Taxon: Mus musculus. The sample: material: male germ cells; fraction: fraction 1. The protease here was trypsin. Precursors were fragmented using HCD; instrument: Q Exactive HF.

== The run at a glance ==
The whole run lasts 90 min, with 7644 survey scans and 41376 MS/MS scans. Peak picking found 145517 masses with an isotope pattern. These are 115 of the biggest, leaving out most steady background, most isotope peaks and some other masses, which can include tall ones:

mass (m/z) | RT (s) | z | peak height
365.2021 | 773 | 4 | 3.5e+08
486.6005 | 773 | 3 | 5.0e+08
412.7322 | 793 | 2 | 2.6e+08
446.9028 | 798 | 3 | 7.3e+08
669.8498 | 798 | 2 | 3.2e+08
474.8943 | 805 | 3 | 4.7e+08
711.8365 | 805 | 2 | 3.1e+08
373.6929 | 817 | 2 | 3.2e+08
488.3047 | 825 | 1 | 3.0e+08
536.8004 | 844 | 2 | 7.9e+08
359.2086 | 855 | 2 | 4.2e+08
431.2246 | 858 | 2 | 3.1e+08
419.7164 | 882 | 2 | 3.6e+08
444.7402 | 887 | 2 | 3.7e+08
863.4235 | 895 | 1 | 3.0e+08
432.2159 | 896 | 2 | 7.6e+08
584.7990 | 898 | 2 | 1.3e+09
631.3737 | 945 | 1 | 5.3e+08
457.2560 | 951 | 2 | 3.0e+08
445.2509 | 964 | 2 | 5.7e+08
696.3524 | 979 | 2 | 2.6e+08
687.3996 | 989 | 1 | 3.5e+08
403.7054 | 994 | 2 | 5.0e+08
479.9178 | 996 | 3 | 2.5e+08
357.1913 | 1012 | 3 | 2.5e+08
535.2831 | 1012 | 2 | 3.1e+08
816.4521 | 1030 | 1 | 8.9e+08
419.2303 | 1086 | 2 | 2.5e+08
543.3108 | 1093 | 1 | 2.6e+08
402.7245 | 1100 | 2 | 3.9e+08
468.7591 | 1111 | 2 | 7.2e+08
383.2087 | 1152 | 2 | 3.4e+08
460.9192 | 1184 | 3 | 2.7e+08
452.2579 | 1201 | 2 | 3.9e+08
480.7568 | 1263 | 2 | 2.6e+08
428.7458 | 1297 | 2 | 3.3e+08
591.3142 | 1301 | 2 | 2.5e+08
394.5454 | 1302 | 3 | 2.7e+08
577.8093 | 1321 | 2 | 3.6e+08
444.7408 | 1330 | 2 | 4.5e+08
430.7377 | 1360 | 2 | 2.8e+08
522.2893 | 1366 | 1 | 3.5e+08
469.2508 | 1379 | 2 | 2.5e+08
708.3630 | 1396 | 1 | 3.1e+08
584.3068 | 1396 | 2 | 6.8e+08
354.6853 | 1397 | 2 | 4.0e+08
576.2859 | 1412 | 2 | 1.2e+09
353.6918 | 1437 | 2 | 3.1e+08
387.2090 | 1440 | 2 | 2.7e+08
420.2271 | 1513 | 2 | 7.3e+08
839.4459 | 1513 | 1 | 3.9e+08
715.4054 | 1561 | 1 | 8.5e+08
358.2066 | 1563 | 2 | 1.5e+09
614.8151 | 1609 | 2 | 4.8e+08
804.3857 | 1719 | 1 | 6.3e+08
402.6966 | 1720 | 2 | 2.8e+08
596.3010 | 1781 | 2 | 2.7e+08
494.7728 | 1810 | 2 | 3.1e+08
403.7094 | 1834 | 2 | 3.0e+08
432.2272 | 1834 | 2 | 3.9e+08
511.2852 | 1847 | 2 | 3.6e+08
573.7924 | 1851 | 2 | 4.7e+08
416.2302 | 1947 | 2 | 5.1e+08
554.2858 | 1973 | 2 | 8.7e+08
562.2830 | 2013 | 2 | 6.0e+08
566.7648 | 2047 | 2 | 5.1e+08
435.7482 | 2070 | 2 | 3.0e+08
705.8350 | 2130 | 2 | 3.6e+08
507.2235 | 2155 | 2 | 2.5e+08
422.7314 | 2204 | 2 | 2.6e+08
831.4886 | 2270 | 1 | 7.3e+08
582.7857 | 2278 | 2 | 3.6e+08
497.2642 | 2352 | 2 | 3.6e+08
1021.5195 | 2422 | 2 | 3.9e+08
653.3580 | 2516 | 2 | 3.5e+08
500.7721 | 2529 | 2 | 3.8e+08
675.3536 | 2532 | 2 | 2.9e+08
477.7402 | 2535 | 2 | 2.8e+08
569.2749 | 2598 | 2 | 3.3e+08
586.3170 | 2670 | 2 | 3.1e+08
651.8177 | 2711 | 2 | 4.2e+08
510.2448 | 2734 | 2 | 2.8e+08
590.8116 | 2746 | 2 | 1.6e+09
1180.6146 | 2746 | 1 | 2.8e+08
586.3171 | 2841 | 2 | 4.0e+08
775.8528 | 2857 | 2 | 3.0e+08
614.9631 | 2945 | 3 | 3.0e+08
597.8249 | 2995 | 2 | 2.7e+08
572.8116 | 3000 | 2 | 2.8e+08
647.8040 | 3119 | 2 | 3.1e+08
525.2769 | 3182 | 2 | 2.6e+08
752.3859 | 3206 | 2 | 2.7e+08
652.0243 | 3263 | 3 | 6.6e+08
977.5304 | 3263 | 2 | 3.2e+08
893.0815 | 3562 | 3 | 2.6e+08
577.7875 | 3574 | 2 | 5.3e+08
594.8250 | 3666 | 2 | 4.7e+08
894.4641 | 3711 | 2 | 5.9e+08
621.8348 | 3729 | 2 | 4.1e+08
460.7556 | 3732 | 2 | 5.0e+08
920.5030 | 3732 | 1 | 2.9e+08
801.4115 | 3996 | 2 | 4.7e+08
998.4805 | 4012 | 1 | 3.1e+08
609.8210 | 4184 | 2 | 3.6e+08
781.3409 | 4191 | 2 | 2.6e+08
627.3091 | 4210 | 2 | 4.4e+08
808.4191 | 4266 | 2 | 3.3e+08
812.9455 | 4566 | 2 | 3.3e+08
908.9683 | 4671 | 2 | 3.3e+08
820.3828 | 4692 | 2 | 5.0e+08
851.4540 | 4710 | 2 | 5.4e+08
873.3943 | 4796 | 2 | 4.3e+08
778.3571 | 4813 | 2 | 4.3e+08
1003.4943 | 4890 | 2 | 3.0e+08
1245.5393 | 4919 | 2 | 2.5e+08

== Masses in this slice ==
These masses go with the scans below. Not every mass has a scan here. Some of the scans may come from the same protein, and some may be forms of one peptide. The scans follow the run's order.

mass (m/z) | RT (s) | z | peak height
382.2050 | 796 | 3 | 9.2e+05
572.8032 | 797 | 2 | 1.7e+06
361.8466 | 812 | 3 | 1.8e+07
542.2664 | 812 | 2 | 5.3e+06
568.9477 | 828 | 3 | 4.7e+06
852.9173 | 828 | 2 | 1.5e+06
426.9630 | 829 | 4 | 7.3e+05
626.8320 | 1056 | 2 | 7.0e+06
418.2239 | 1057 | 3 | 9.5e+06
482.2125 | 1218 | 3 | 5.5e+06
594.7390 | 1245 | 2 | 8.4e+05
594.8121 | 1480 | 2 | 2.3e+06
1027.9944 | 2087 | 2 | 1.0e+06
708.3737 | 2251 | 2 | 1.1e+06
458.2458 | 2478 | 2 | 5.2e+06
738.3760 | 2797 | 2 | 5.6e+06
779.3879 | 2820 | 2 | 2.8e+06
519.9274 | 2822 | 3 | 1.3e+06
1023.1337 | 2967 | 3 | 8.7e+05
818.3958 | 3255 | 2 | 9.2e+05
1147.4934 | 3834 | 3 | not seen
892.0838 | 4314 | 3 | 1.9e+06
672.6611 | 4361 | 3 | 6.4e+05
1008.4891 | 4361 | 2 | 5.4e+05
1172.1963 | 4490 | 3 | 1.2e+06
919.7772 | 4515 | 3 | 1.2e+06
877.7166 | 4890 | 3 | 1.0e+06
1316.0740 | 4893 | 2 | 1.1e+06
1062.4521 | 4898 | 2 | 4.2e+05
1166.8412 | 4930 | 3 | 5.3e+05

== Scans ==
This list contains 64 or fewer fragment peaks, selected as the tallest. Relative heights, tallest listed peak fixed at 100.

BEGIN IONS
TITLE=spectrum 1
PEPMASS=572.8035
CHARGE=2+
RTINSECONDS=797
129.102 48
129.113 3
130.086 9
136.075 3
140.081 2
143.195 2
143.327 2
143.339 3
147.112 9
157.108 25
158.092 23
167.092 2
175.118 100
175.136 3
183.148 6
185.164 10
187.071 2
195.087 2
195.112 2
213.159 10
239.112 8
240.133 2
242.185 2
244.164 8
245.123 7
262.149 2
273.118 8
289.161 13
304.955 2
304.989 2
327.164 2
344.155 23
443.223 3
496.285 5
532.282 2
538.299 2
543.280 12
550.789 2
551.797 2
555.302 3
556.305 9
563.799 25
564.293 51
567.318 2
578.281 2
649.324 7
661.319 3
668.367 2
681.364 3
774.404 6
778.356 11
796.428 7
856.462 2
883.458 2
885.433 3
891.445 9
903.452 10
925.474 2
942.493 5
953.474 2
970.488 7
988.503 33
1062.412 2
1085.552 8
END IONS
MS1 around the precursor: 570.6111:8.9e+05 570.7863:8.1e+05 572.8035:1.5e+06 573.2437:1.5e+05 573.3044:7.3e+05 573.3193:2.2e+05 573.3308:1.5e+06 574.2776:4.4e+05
Fragment assignments:
175.12  y1
262.15  y2
578.28  y5
649.32  y6
778.36  y7
891.45  y8
988.50  y9
496.29  b4
567.32  b5
668.37  b6
796.43  b7
883.46  b8
970.49  b9
157.11  y1-H2O
158.09  y1-NH3
245.12  y2-NH3
953.47  b9-NH3
129.11  a1
942.49  a9
563.80  prec-H2O++
564.29  prec-NH3++
Candidates:
1) RPLEATQSSR [99%]
Source protein: E3 ubiquitin-protein ligase CBL (Cbl, P22682)

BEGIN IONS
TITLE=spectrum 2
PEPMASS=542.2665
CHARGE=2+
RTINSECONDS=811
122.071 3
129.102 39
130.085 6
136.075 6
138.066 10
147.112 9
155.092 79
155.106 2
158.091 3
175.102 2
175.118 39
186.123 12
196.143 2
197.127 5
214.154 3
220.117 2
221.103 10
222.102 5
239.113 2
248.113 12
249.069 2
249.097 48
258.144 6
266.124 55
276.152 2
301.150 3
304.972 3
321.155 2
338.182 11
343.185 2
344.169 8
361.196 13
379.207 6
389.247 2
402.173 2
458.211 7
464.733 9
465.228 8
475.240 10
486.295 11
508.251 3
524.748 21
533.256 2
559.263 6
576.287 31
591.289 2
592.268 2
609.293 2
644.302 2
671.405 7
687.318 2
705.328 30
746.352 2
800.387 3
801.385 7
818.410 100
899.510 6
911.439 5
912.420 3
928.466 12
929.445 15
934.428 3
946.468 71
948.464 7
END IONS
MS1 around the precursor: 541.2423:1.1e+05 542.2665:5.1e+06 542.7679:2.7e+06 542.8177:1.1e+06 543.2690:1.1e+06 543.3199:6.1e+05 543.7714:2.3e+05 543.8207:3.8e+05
Fragment assignments:
175.12  y1
338.18  y2
475.24  y3
576.29  y4
705.33  y5
818.41  y6
946.47  y7
266.12  b2
379.21  b3
508.25  b4
609.29  b5
746.35  b6
158.09  y1-NH3
321.16  y2-NH3
458.21  y3-NH3
559.26  y4-NH3
687.32  y5-H2O
801.39  y6-NH3
928.47  y7-H2O
929.45  y7-NH3
464.73  y7-H2O++
465.23  y7-NH3++
248.11  b2-H2O
249.10  b2-NH3
361.20  b3-H2O
591.29  b5-H2O
592.27  b5-NH3
533.26  prec-H2O++
221.10  TH-H2O internal
239.11  TH internal
402.17  THY internal
136.08  Y immonium
Candidates:
1) HQLETHYR [99%]
Source protein: Zinc finger and BTB domain containing 16 (Zbtb16, Q3UQ17)

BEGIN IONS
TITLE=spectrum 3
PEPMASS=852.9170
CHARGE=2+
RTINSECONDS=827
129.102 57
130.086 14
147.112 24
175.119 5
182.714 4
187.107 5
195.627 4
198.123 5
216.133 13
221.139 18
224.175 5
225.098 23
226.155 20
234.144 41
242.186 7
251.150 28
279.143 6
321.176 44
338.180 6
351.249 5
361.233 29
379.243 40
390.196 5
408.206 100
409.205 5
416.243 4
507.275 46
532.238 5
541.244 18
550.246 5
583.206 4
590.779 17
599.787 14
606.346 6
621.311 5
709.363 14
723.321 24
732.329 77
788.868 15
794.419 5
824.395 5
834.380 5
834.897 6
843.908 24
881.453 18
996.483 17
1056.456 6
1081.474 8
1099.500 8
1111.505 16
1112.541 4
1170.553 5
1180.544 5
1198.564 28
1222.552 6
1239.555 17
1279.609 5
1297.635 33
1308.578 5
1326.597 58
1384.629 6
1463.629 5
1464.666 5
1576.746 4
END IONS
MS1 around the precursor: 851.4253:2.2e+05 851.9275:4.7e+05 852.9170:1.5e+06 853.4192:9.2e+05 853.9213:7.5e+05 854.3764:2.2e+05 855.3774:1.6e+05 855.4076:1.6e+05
Fragment assignments:
147.11  y1
234.14  y2
321.18  y3
408.21  y4
507.28  y5
606.35  y6
794.42  y8
881.45  y9
996.48  y10
1111.51  y11
1239.56  y12
1326.60  y13
732.33  y14++
1576.75  y15
788.87  y15++
242.19  b2
379.24  b3
709.36  b6
824.40  b7
1099.50  b10
550.25  b10++
1198.56  b11
599.79  b11++
1297.64  b12
129.10  y1-H2O
130.09  y1-NH3
216.13  y2-H2O
390.20  y4-H2O
1222.55  y12-NH3
1308.58  y13-H2O
723.32  y14-H2O++
224.18  b2-H2O
361.23  b3-H2O
1081.47  b10-H2O
541.24  b10-H2O++
1180.54  b11-H2O
590.78  b11-H2O++
1279.61  b12-H2O
351.25  a3
843.91  prec-H2O++
187.11  VS internal
225.10  HS internal
251.15  LH internal
338.18  LHS internal
Candidates:
1) KLHSQDDSSTVVSSSK [99%]
Source protein: Bromodomain PHD finger transcription factor (Bptf, A2A654)

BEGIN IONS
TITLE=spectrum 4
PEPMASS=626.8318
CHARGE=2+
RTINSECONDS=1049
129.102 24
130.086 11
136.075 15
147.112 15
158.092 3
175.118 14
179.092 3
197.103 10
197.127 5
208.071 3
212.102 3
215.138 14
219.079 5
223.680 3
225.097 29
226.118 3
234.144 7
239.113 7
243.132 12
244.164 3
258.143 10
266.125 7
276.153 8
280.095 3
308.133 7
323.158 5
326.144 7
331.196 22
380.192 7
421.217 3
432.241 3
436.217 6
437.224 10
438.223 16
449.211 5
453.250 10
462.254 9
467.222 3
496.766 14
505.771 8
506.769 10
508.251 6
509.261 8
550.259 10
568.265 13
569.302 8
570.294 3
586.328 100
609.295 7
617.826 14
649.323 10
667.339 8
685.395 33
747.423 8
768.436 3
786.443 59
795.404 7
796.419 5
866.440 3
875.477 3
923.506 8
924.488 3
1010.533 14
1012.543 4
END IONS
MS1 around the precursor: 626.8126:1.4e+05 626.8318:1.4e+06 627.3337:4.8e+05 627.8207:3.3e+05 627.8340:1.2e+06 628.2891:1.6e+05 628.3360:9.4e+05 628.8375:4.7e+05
Fragment assignments:
175.12  y1
586.33  y5
685.40  y6
786.44  y7
923.51  y8
462.25  y8++
1010.53  y9
505.77  y9++
570.29  y10++
243.13  b2
467.22  b4
568.27  b5
667.34  b6
158.09  y1-NH3
569.30  y5-NH3
768.44  y7-H2O
453.25  y8-H2O++
496.77  y9-H2O++
449.21  b4-H2O
550.26  b5-H2O
649.32  b6-H2O
215.14  a2
617.83  prec-H2O++
197.10  SH-CO internal
197.13  VP internal
225.10  SH internal
239.11  HT internal
308.13  SHT-H2O internal
326.14  SHT internal
Candidates:
1) LESHTVPVQSR [99%]
Source protein: DNA (cytosine-5)-methyltransferase 1 (Dnmt1, P13864)

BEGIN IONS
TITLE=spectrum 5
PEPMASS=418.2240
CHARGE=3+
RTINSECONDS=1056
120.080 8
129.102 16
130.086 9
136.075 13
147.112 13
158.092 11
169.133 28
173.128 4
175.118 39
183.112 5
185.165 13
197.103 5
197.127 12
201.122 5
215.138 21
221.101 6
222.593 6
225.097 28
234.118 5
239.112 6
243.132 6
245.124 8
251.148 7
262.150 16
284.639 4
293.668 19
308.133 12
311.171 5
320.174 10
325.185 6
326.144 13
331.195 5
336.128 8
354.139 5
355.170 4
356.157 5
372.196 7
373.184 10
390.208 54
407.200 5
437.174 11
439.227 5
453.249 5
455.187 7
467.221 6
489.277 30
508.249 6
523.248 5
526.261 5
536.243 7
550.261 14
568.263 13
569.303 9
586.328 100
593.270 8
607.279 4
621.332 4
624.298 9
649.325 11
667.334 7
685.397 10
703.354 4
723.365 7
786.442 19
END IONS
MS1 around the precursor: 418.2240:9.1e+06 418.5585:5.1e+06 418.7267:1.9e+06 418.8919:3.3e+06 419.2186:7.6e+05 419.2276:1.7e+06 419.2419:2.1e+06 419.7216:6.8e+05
Same neutral mass as scan 4, at another charge and at about the same time. Recurring here: scan 4's b2, b4, b6, y1, y5, y6 and y7.
Fragment assignments:
175.12  y1
262.15  y2
390.21  y3
489.28  y4
586.33  y5
293.67  y5++
685.40  y6
786.44  y7
243.13  b2
467.22  b4
234.12  b4++
284.64  b5++
667.33  b6
158.09  y1-NH3
245.12  y2-NH3
372.20  y3-H2O
373.18  y3-NH3
569.30  y5-NH3
453.25  y8-H2O++
550.26  b5-H2O
649.33  b6-H2O
215.14  a2
439.23  a4
169.13  VP-CO internal
173.13  TV-CO internal
183.11  TV-H2O internal
197.10  SH-CO internal
197.13  VP internal
201.12  TV internal
221.10  HT-H2O internal
225.10  SH internal
239.11  HT internal
308.13  SHT-H2O internal
325.19  PVQ internal
326.14  SHT internal
336.13  ESH-H2O internal
354.14  ESH internal
455.19  ESHT internal
Candidates:
1) LESHTVPVQSR [99%]
Source protein: DNA (cytosine-5)-methyltransferase 1 (Dnmt1, P13864)

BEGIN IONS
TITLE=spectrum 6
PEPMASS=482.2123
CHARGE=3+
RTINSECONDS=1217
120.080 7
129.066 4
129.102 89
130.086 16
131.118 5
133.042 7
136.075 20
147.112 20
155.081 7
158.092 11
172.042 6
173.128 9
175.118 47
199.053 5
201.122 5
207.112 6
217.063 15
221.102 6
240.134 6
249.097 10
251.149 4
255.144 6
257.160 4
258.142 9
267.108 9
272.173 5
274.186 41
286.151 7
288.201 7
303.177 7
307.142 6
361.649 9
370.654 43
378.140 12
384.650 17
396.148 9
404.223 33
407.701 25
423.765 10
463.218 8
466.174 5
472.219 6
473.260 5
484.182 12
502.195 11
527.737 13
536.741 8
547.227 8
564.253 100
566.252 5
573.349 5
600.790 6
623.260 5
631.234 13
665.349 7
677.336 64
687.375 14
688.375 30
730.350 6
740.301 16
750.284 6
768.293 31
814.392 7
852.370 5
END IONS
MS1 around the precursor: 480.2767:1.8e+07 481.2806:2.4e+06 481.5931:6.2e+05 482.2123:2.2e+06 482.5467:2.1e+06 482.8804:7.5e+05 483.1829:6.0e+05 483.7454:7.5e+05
Fragment assignments:
147.11  y1
677.34  y6
267.11  b2
768.29  b7
384.65  b7++
129.10  y1-H2O
130.09  y1-NH3
258.14  y2-H2O
249.10  b2-H2O
750.28  b7-H2O
Candidates:
1) HEGENNSSKDAEK [40%]
Source protein: Bromodomain PHD finger transcription factor (Bptf, A2A654), if the peptide is right

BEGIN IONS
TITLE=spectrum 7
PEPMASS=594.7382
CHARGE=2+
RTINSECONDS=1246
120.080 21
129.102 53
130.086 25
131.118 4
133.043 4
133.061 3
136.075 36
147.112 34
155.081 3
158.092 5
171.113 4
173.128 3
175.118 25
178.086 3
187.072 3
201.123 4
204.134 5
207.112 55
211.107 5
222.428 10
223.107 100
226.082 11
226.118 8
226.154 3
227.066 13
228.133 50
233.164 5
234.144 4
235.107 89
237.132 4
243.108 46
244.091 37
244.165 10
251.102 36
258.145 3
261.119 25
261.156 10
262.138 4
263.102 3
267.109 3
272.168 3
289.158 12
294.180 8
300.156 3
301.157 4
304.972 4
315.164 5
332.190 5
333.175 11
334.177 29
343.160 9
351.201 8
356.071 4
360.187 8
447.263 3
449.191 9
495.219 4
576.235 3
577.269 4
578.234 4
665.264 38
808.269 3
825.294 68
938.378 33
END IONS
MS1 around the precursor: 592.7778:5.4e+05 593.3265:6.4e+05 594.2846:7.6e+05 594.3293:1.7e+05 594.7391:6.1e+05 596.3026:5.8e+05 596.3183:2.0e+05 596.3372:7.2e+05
Fragment assignments:
175.12  y1
289.16  y2
449.19  y3
578.23  y4
665.26  y5
825.29  y6
938.38  y7
251.10  b2
158.09  y1-NH3
808.27  y6-NH3
223.11  a2
133.04  C(cam) immonium
136.08  Y immonium
Candidates:
1) SYIC(+57.02)SEC(+57.02)NR [99%]
Source protein: Zinc finger and BTB domain containing 16 (Zbtb16, Q3UQ17)

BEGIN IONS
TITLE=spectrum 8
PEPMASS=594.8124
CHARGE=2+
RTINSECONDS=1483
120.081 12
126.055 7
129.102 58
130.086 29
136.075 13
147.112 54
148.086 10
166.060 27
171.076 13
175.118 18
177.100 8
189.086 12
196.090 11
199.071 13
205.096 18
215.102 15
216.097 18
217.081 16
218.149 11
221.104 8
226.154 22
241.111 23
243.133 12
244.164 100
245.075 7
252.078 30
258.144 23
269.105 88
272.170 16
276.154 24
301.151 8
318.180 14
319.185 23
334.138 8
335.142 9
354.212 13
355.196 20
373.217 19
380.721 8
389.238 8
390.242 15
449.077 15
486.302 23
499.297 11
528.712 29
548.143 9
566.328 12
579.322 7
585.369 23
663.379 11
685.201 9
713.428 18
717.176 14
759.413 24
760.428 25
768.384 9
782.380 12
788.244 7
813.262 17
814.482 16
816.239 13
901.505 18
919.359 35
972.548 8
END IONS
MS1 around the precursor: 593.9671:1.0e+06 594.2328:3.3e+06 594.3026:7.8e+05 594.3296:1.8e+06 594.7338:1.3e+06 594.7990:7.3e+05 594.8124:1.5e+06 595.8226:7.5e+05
Fragment assignments:
175.12  y1
272.17  y2
373.22  y3
486.30  y4
585.37  y5
713.43  y6
814.48  y7
901.51  y8
972.55  y9
217.08  b2
199.07  b2-H2O
189.09  a2
Candidates:
1) ESASTQVITPR [99%]
Source protein: Bromodomain PHD finger transcription factor (Bptf, A2A654)

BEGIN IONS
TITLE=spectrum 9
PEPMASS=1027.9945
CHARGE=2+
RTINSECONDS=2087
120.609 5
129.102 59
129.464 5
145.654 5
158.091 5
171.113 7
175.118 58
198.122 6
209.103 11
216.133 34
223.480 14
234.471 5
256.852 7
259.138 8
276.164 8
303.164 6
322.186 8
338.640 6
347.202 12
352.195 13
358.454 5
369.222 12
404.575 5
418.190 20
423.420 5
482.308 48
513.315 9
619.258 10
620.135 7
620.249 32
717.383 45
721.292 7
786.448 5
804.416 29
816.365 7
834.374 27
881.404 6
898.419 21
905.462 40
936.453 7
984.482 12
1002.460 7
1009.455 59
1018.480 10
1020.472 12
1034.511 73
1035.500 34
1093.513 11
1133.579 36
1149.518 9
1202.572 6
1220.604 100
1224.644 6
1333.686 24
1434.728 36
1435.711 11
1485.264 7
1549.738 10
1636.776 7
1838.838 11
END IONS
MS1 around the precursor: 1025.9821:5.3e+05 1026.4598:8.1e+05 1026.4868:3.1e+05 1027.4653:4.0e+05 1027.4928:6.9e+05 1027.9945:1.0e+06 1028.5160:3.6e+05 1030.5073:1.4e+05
Fragment assignments:
175.12  y1
276.16  y2
347.20  y3
717.38  y7
804.42  y8
905.46  y9
1034.51  y10
1133.58  y11
1220.60  y12
1333.69  y13
1434.73  y14
1549.74  y15
1636.78  y16
1838.84  y18
216.13  b2
303.16  b3
418.19  b4
620.25  b6
721.29  b7
834.37  b8
1020.47  b10
1149.52  b11
158.09  y1-NH3
259.14  y2-NH3
1202.57  y12-H2O
198.12  b2-H2O
816.37  b8-H2O
1002.46  b10-H2O
881.40  b18-NH3++
1018.48  prec-H2O++
171.11  VA internal
Candidates:
1) SKSDSDTLSVETSPSSVATR picked at isotope +1 [99%]
Source protein: DNA (cytosine-5)-methyltransferase 1 (Dnmt1, P13864)

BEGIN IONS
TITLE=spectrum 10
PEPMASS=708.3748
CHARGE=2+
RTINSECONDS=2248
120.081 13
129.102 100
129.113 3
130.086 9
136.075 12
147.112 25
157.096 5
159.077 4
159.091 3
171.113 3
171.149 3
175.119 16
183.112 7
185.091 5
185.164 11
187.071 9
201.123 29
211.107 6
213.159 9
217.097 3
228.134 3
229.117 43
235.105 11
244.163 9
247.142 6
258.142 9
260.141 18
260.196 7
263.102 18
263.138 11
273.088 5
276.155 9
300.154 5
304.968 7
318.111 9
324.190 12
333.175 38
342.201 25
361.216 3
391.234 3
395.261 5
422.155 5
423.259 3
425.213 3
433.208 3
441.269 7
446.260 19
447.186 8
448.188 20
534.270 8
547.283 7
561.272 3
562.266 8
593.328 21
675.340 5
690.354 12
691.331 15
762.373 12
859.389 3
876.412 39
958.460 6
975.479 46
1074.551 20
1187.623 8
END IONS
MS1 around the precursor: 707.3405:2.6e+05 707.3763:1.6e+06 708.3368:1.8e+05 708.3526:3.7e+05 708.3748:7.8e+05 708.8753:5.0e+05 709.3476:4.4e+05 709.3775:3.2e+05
Fragment assignments:
175.12  y1
361.22  y3
547.28  y5
675.34  y6
762.37  y7
876.41  y8
975.48  y9
1074.55  y10
1187.62  y11
229.12  b2
342.20  b3
441.27  b4
859.39  y8-NH3
958.46  y9-NH3
211.11  b2-H2O
324.19  b3-H2O
423.26  b4-H2O
201.12  a2
129.11  R immonium
Candidates:
1) EVLVVNSQGEVSR [99%]
Source protein: Bromodomain PHD finger transcription factor (Bptf, A2A654)

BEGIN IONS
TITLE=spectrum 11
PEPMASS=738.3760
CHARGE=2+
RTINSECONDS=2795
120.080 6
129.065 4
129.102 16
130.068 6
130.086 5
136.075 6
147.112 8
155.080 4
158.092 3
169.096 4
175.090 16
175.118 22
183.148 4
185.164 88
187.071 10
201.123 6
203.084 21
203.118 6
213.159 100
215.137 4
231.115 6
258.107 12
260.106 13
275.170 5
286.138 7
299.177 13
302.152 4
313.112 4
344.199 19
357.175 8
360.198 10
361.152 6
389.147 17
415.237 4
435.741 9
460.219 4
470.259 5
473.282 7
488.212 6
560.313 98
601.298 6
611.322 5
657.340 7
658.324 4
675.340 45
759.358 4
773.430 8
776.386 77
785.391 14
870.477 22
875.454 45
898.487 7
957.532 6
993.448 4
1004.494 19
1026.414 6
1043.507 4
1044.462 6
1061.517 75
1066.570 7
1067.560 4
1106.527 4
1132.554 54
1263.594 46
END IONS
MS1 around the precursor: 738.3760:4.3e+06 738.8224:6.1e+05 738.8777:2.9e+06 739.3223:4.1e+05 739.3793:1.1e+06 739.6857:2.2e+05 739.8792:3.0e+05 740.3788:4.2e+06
Fragment assignments:
175.12  y1
360.20  y3
473.28  y4
560.31  y5
675.34  y6
776.39  y7
875.45  y8
1004.49  y9
1061.52  y10
1132.55  y11
1263.59  y12
213.16  b2
344.20  b3
415.24  b4
601.30  b6
158.09  y1-NH3
759.36  y7-NH3
1043.51  y10-H2O
185.16  a2
129.07  AG internal
175.09  MA-CO internal
187.07  GE internal
201.12  VT internal
203.08  MA internal
231.12  VM internal
258.11  AGE internal
260.11  MAG internal
286.14  GEV internal
302.15  VMA internal
357.18  AGEV internal
389.15  MAGE internal
Candidates:
1) LVMAGEVTN(+0.98)SLGQR [99%]
Source protein: DNA (cytosine-5)-methyltransferase 1 (Dnmt1, P13864)

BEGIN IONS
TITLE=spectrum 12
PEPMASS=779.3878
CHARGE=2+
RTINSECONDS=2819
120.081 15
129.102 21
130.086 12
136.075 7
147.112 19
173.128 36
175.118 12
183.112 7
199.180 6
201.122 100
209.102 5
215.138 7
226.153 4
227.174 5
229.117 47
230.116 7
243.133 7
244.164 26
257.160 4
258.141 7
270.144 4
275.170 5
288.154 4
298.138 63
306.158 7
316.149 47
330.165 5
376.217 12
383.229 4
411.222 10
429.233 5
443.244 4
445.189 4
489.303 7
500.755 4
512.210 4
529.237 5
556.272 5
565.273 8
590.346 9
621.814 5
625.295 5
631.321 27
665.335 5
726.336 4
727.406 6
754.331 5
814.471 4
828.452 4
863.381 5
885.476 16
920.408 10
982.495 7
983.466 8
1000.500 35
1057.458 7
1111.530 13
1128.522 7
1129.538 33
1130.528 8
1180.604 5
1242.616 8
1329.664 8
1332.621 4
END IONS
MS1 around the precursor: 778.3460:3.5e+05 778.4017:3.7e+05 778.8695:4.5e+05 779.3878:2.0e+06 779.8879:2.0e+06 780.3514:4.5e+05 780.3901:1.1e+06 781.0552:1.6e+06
Fragment assignments:
147.11  y1
275.17  y2
376.22  y3
489.30  y4
590.35  y5
727.41  y6
828.45  y7
885.48  y8
443.24  y8++
1000.50  y9
500.76  y9++
1129.54  y10
565.27  y10++
1242.62  y11
621.81  y11++
1329.66  y12
665.34  y12++
229.12  b2
316.15  b3
429.23  b4
129.10  y1-H2O
130.09  y1-NH3
257.16  y2-H2O
258.14  y2-NH3
982.50  y9-H2O
983.47  y9-NH3
1111.53  y10-H2O
556.27  y10-H2O++
298.14  b3-H2O
411.22  b4-H2O
201.12  a2
288.15  a3
215.14  TL internal
243.13  LE internal
330.17  SLE internal
445.19  SLEN(+0.98) internal
Candidates:
1) DLSLEN(+0.98)GTHTLTQK [99%]
Source protein: DNA (cytosine-5)-methyltransferase 1 (Dnmt1, P13864)

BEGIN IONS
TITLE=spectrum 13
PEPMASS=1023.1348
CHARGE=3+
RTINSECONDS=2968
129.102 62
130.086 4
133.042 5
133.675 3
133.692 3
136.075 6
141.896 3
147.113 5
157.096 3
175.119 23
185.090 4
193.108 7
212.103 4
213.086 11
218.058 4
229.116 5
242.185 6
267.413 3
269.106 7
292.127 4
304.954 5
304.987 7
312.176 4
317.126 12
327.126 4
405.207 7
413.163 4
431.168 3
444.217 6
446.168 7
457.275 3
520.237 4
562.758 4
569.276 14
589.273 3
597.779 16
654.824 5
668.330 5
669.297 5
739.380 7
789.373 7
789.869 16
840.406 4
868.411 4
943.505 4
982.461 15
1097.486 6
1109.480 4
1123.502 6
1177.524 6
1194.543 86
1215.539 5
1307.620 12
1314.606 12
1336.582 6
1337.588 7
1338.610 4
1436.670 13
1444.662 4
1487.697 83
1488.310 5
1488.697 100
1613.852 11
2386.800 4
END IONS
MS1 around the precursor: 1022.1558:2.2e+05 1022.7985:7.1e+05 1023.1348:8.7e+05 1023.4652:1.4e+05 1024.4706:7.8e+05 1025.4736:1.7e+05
Fragment assignments:
175.12  y1
312.18  y2
569.28  y4
668.33  y5
739.38  y6
868.41  y7
982.46  y8
1097.49  y9
1194.54  y10
597.78  y10++
1307.62  y11
1436.67  y12
444.22  b4
840.41  b8
1215.54  b11
1314.61  b12
212.10  y3-NH3++
1177.52  y10-NH3
589.27  y10-NH3++
317.13  VC(+57.02)G internal
327.13  PDN internal
446.17  C(+57.02)GVE internal
133.04  C(cam) immonium
Candidates:
1) AESRPLGEQC(+57.02)SVC(+57.02)GVELPDNEAVEQHR picked at isotope +1 [99%]
Source protein: Zinc finger and BTB domain containing 16 (Zbtb16, Q3UQ17)

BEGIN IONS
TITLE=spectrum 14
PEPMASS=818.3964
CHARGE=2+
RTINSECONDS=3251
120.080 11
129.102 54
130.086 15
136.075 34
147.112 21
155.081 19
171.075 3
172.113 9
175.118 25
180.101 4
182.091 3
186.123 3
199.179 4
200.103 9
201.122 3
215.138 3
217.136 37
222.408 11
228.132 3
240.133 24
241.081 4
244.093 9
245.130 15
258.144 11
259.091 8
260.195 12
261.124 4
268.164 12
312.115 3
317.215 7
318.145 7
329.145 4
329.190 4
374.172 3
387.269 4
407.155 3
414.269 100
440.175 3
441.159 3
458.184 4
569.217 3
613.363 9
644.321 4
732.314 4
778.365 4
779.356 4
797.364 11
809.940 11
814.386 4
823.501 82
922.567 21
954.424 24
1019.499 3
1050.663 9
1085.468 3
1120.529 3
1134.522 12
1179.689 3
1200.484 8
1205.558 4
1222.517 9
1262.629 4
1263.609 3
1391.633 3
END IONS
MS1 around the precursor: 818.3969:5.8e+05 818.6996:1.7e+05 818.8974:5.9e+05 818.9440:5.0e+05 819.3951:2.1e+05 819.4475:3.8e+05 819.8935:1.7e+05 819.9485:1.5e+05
Fragment assignments:
147.11  y1
260.20  y2
317.22  y3
414.27  y4
644.32  y6
1019.50  y9
1134.52  y10
1262.63  y11
245.13  b2
374.17  b3
732.31  b6
1222.52  b10
129.10  y1-H2O
130.09  y1-NH3
217.14  a2
268.16  PGL internal
120.08  F immonium
Candidates:
1) MLEKDDFIDDPGLK [99%]
Source protein: DNA-directed RNA polymerase III subunit RPC4 (Polr3d, Q91WD1)
Probably mixed in: QAEEEKVPLPELVR, 2+, precursor 818.94. Ions: y1 175.12, b2 200.10, b3 329.15, y3 387.27, b4 458.18, y5 613.36, b7 814.39, y7 823.50, y8 922.57, y9 1050.66

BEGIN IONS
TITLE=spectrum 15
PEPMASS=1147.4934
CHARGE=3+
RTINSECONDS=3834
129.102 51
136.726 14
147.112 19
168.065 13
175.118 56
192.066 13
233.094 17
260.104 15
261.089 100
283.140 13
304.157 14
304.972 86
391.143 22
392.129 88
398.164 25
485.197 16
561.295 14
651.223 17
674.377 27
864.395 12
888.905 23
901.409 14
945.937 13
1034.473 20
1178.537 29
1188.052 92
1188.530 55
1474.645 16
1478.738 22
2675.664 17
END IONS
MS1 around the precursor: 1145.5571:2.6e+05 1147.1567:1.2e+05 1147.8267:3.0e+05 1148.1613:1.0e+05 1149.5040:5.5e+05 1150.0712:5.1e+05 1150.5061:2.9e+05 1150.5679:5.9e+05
Fragment assignments:
175.12  y1
304.16  y2
674.38  y5
1034.47  y9
1178.54  y11
945.94  y19++
261.09  b2
392.13  b3
651.22  b5
888.91  y18-NH3++
233.09  a2
260.10  MQ internal
283.14  PGQ internal
391.14  MMQ internal
398.16  PGQD internal
485.20  PGQDS internal
Candidates:
1) MEMMQVDEAPGQDSPGAAESSISGGMGDKLEER picked at isotope +1 [90%]
Source protein: Zinc finger and BTB domain containing 16 (Zbtb16, Q3UQ17)

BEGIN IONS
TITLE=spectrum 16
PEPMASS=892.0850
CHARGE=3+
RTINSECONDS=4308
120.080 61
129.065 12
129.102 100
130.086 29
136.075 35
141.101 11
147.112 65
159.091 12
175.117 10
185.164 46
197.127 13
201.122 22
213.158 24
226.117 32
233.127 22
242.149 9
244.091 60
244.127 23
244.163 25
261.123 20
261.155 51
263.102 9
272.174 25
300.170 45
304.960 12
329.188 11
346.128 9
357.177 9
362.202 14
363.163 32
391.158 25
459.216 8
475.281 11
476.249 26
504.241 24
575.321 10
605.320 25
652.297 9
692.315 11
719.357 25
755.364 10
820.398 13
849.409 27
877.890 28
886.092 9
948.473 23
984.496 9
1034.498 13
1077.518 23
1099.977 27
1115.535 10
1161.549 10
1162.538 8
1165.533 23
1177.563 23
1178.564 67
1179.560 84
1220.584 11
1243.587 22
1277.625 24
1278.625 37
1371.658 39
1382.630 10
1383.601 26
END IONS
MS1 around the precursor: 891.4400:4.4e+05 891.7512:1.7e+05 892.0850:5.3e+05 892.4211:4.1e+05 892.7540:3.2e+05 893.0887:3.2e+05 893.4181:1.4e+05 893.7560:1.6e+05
Fragment assignments:
147.11  y1
261.16  y2
362.20  y3
475.28  y4
719.36  y6
820.40  y7
1034.50  y9
1165.53  y10
213.16  b2
984.50  b8
1115.54  b9
1243.59  b10
1371.66  b11
877.89  b14++
1099.98  b18++
129.10  y1-H2O
130.09  y1-NH3
244.13  y2-NH3
185.16  a2
886.09  prec-NH3+++
Candidates:
1) VLEDIREEMQQHMDVTEDLTNK picked at isotope +1 [99%]
Source protein: Bromodomain PHD finger transcription factor (Bptf, A2A654)

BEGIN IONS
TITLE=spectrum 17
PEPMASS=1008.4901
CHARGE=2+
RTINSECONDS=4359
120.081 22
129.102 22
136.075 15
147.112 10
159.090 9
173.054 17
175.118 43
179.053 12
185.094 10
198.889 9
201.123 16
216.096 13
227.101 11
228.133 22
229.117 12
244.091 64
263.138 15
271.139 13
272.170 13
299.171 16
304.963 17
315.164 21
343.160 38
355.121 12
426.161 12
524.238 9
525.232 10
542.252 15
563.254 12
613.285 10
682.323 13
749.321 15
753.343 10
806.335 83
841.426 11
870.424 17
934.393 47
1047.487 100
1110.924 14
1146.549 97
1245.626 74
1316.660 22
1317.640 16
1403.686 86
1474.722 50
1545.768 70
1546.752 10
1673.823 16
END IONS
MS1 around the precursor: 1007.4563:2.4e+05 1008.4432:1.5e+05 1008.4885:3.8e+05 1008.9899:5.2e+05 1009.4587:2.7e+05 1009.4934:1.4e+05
Fragment assignments:
175.12  y1
563.25  y4
749.32  y6
806.34  y7
934.39  y8
1047.49  y9
1146.55  y10
1245.63  y11
1316.66  y12
1403.69  y13
1474.72  y14
1545.77  y15
1673.82  y16
173.05  b2
244.09  b3
343.16  b4
542.25  b6
613.29  b7
870.42  b10
524.24  b6-H2O
525.23  b6-NH3
682.32  b8-H2O
753.34  b9-H2O
216.10  a3
315.16  a4
228.13  VQ internal
271.14  QAA internal
299.17  AVQ internal
Candidates:
1) N(+0.98)GAVQAASAVVLQGGEEMQR [95%]
Source protein: Xaa-Pro dipeptidase (Pepd, Q11136)

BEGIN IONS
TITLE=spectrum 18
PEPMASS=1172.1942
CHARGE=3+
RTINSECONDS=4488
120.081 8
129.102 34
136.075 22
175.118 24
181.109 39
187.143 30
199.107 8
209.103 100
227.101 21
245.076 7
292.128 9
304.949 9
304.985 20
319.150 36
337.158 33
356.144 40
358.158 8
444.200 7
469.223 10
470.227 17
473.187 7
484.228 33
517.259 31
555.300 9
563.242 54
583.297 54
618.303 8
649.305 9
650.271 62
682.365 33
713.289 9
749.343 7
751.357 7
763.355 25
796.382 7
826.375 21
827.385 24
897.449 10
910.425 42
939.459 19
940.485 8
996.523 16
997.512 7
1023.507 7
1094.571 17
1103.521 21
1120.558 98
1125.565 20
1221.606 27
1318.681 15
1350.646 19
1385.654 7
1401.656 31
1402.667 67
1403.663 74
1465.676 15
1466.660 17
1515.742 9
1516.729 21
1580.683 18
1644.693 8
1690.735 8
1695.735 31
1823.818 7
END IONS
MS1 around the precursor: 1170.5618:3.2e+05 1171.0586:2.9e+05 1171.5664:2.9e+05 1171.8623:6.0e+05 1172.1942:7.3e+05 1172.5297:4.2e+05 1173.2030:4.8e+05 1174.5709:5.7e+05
Fragment assignments:
175.12  y1
563.24  y4
650.27  y5
763.36  y6
910.43  y7
1023.51  y8
1120.56  y9
1221.61  y10
1350.65  y11
1465.68  y12
1695.74  y14
1823.82  y15
209.10  b2
337.16  b3
484.23  b4
583.30  b5
682.37  b6
897.45  b8
996.52  b9
1125.57  b10
1103.52  y9-NH3
319.15  b3-H2O
181.11  a2
555.30  a5
199.11  TP internal
245.08  DE internal
120.08  F immonium
136.08  Y immonium
Candidates:
1) HAQFVVSQVESYDEAKDDDETPIFLSPC(+57.02)MR picked at isotope +1 [99%]
Source protein: DNA (cytosine-5)-methyltransferase 1 (Dnmt1, P13864)

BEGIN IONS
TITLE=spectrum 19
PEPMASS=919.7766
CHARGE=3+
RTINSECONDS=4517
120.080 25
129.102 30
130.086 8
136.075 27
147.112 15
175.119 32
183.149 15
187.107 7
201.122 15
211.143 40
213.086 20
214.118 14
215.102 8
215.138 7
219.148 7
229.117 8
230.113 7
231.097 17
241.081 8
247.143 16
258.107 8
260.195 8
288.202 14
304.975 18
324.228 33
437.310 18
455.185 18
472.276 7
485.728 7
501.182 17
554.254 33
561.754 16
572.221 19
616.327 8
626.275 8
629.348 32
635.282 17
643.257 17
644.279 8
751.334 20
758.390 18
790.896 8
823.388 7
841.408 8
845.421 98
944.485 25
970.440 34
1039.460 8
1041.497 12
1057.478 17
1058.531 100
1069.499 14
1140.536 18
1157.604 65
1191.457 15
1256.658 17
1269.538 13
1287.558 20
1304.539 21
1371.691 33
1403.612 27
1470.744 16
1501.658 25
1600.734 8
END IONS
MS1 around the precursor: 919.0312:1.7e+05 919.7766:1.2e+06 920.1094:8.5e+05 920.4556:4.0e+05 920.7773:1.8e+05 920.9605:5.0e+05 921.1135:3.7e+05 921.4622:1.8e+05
Fragment assignments:
175.12  y1
288.20  y2
629.35  y5
758.39  y6
845.42  y7
944.49  y8
1058.53  y9
1157.60  y10
1256.66  y11
1371.69  y12
1470.74  y13
231.10  b2
455.19  b4
554.25  b5
841.41  b8
970.44  b9
485.73  b9++
1057.48  b10
1287.56  b12
644.28  b12++
1501.66  b14
751.33  b14++
1600.73  b15
1041.50  y9-NH3
213.09  b2-H2O
823.39  b8-H2O
1039.46  b10-H2O
1269.54  b12-H2O
635.28  b12-H2O++
187.11  VS internal
201.12  SL internal
214.12  VN internal
215.10  VD internal
229.12  EV internal
120.08  F immonium
Candidates:
1) TESHVSSLESTEVDVVNVSEGFHLR [99%]
Source protein: Bromodomain PHD finger transcription factor (Bptf, A2A654)

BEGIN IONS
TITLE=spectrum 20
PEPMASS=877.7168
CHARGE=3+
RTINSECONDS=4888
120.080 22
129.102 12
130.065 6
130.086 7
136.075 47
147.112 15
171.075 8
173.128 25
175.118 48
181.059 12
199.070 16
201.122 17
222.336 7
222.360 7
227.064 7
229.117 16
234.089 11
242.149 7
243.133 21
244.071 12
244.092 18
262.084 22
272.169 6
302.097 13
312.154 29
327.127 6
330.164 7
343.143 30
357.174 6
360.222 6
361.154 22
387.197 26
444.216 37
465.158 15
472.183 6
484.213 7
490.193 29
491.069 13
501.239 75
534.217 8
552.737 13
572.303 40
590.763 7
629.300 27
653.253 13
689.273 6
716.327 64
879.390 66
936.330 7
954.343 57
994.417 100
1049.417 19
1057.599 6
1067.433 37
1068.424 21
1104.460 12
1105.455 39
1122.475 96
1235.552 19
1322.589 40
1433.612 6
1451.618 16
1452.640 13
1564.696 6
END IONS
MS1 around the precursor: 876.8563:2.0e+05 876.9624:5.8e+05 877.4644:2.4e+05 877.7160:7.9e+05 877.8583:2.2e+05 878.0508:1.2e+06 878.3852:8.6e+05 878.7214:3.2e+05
Fragment assignments:
175.12  y1
387.20  y3
444.22  y4
501.24  y5
629.30  y6
716.33  y7
879.39  y8
994.42  y9
1122.48  y10
1235.55  y11
1322.59  y12
1451.62  y13
1564.70  y14
262.08  b2
361.15  b3
490.19  b4
653.25  b5
954.34  b8
1067.43  b9
484.21  y5-NH3
1104.46  y10-H2O
1105.46  y10-NH3
552.74  y10-H2O++
1433.61  y13-H2O
244.07  b2-H2O
343.14  b3-H2O
472.18  b4-H2O
936.33  b8-H2O
1049.42  b9-H2O
234.09  a2
173.13  TV-CO internal
201.12  TV internal
229.12  VE internal
242.15  IQ internal
243.13  LE internal
244.09  QD internal
302.10  GED internal
312.15  TVE-H2O internal
327.13  GGPD internal
330.16  TVE internal
357.17  IQD internal
465.16  YGED internal
136.08  Y immonium
Candidates:
1) C(+57.02)TVEYGEDLLESIQDYSQGGPDR [99%]
Source protein: DNA (cytosine-5)-methyltransferase 1 (Dnmt1, P13864)

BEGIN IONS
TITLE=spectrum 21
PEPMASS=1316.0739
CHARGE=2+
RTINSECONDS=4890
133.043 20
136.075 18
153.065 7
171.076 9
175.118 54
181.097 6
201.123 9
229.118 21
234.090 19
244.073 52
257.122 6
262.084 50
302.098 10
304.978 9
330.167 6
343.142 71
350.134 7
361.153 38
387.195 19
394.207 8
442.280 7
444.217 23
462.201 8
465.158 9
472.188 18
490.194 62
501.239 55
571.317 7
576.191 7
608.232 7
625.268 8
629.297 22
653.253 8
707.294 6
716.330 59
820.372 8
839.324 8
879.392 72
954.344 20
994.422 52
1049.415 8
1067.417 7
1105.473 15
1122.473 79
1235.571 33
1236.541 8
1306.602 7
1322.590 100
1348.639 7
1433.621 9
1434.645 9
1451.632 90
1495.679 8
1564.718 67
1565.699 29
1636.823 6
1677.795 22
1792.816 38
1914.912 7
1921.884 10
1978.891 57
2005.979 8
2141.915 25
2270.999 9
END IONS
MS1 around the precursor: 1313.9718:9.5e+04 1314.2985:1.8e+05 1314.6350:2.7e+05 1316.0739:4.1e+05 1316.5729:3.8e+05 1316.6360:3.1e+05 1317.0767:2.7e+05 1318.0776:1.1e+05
Same neutral mass as scan 20, at another charge and at about the same time. Recurring here: that scan's y7, y8, y9, y10, y11, y12, y13 and y14.
Fragment assignments:
175.12  y1
387.20  y3
444.22  y4
501.24  y5
629.30  y6
716.33  y7
879.39  y8
994.42  y9
1122.47  y10
1235.57  y11
1322.59  y12
1451.63  y13
1564.72  y14
1677.80  y15
1792.82  y16
1921.88  y17
1978.89  y18
2271.00  y20
262.08  b2
361.15  b3
490.19  b4
653.25  b5
839.32  b7
954.34  b8
1067.42  b9
1433.62  y13-H2O
244.07  b2-H2O
343.14  b3-H2O
472.19  b4-H2O
1049.42  b9-H2O
133.04  a1
234.09  a2
462.20  a4
201.12  TV internal
229.12  VE internal
302.10  GED internal
330.17  TVE internal
350.13  EYG internal
465.16  YGED internal
136.08  Y immonium
Candidates:
1) C(+57.02)TVEYGEDLLESIQDYSQGGPDR [99%]
Source protein: DNA (cytosine-5)-methyltransferase 1 (Dnmt1, P13864)

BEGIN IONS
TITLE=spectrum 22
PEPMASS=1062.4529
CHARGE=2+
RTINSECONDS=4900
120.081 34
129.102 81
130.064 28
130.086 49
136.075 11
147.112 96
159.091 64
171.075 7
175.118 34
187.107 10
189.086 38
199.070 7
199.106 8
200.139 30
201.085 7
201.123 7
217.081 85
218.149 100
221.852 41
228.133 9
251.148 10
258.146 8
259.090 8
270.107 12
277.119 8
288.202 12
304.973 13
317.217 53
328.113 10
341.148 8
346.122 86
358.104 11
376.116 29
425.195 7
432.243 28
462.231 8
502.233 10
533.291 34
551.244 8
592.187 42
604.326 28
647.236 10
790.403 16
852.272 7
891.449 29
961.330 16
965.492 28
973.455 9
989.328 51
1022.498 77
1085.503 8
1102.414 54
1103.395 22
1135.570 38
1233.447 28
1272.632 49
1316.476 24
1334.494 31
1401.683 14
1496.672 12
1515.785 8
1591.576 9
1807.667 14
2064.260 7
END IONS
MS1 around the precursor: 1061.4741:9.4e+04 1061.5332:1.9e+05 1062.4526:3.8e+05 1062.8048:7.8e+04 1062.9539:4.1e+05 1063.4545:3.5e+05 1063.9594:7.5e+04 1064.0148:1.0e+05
Fragment assignments:
147.11  y1
218.15  y2
317.22  y3
432.24  y4
533.29  y5
604.33  y6
790.40  y7
891.45  y8
1022.50  y9
1135.57  y10
1272.63  y11
1401.68  y12
217.08  b2
346.12  b3
592.19  b5
852.27  b7
989.33  b8
1102.41  b9
1233.45  b10
1334.49  b11
1807.67  b15
129.10  y1-H2O
130.09  y1-NH3
200.14  y2-H2O
201.12  y2-NH3
199.07  b2-H2O
328.11  b3-H2O
1316.48  b11-H2O
189.09  a2
961.33  a8
251.15  HI internal
259.09  EE internal
358.10  EMD-H2O internal
376.12  EMD internal
159.09  W immonium
Candidates:
1) SEEMDMEHIMTWATDVAK [99%]
Source protein: Mitogen-activated protein kinase kinase kinase 20 (Map3k20, Q9ESL4)

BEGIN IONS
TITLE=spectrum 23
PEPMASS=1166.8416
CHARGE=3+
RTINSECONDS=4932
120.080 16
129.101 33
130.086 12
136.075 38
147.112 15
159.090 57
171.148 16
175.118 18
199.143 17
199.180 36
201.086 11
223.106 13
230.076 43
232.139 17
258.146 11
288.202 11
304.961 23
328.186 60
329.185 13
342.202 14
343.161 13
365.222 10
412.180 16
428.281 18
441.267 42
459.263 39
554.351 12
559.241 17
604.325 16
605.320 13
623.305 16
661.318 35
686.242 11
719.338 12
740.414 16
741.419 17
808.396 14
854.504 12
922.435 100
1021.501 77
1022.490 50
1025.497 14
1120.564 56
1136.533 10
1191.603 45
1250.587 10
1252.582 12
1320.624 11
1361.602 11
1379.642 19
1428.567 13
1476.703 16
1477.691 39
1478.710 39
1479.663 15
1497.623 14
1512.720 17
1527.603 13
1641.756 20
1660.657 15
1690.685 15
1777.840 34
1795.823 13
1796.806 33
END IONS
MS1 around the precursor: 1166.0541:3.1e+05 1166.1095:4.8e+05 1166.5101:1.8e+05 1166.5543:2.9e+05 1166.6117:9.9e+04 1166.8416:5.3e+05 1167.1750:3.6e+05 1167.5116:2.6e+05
Fragment assignments:
175.12  y1
232.14  y2
459.26  y4
661.32  y6
808.40  y7
922.44  y8
1021.50  y9
1120.56  y10
1191.60  y11
1320.62  y12
1497.62  b13
1660.66  b14
223.11  a2
343.16  DIN internal
120.08  F immonium
136.08  Y immonium
159.09  W immonium
Candidates:
1) SYN(+0.98)GSYHTDINMLYWSDEEAVVNFSDVQGR picked at isotope +1 [65%]
2) SYNGSYHTDIN(+0.98)MLYWSDEEAVVNFSDVQGR picked at isotope +1 [25%]
Source protein: DNA (cytosine-5)-methyltransferase 1 (Dnmt1, P13864)

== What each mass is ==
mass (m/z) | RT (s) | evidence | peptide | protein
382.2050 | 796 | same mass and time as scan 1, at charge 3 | RPLEATQSSR | Cbl
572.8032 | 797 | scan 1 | RPLEATQSSR | Cbl
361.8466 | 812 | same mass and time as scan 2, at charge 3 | HQLETHYR | Zbtb16
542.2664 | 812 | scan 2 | HQLETHYR | Zbtb16
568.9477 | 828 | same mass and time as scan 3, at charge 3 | KLHSQDDSSTVVSSSK | Bptf
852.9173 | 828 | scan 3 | KLHSQDDSSTVVSSSK | Bptf
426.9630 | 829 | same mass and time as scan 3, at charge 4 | KLHSQDDSSTVVSSSK | Bptf
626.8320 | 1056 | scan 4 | LESHTVPVQSR | Dnmt1
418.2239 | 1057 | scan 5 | LESHTVPVQSR | Dnmt1
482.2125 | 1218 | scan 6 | HEGENNSSKDAEK (only a guess) | Bptf, if the peptide is right
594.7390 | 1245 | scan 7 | SYIC(+57.02)SEC(+57.02)NR | Zbtb16
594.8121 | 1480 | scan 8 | ESASTQVITPR | Bptf
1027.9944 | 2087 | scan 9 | SKSDSDTLSVETSPSSVATR picked at isotope +1 | Dnmt1
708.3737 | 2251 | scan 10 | EVLVVNSQGEVSR | Bptf
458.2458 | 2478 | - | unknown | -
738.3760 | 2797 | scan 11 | LVMAGEVTN(+0.98)SLGQR | Dnmt1
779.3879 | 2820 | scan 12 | DLSLEN(+0.98)GTHTLTQK | Dnmt1
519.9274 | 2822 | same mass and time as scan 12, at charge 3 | DLSLEN(+0.98)GTHTLTQK | Dnmt1
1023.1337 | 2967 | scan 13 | AESRPLGEQC(+57.02)SVC(+57.02)GVELPDNEAVEQHR picked at isotope +1 | Zbtb16
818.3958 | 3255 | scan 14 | MLEKDDFIDDPGLK | Polr3d
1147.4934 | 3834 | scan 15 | MEMMQVDEAPGQDSPGAAESSISGGMGDKLEER picked at isotope +1 | Zbtb16
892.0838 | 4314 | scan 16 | VLEDIREEMQQHMDVTEDLTNK picked at isotope +1 | Bptf
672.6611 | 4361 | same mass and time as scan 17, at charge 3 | N(+0.98)GAVQAASAVVLQGGEEMQR | Pepd
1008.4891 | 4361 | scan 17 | N(+0.98)GAVQAASAVVLQGGEEMQR | Pepd
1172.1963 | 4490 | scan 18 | HAQFVVSQVESYDEAKDDDETPIFLSPC(+57.02)MR picked at isotope +1 | Dnmt1
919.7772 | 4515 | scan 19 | TESHVSSLESTEVDVVNVSEGFHLR | Bptf
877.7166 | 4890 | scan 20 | C(+57.02)TVEYGEDLLESIQDYSQGGPDR | Dnmt1
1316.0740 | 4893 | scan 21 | C(+57.02)TVEYGEDLLESIQDYSQGGPDR | Dnmt1
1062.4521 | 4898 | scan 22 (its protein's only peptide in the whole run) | SEEMDMEHIMTWATDVAK | Map3k20 (rests on one peptide)
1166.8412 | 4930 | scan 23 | SYN(+0.98)GSYHTDINMLYWSDEEAVVNFSDVQGR picked at isotope +1 (uncertain) | Dnmt1

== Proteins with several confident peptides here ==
- Scans 2, 7, 13 and 15: 4 peptides of Zinc finger and BTB domain containing 16 (Zbtb16, Q3UQ17). These scans cover residues 243-275, 397-423, 517-525 and 587-594 of its 673 residues.
- Scans 3, 8, 10, 16 and 19: 5 peptides of Bromodomain PHD finger transcription factor (Bptf, A2A654). These scans cover residues 531-552, 823-835, 1152-1176, 1363-1378 and 1636-1646 of its 3036 residues. Scan 6 may belong here too.
- Scans 4, 5, 9, 11, 12, 18, 20, 21 and 23: 7 peptides of DNA (cytosine-5)-methyltransferase 1 (Dnmt1, P13864). These scans cover residues 89-102, 138-157, 329-339, 559-588, 1033-1085 and 1200-1213 of its 1620 residues.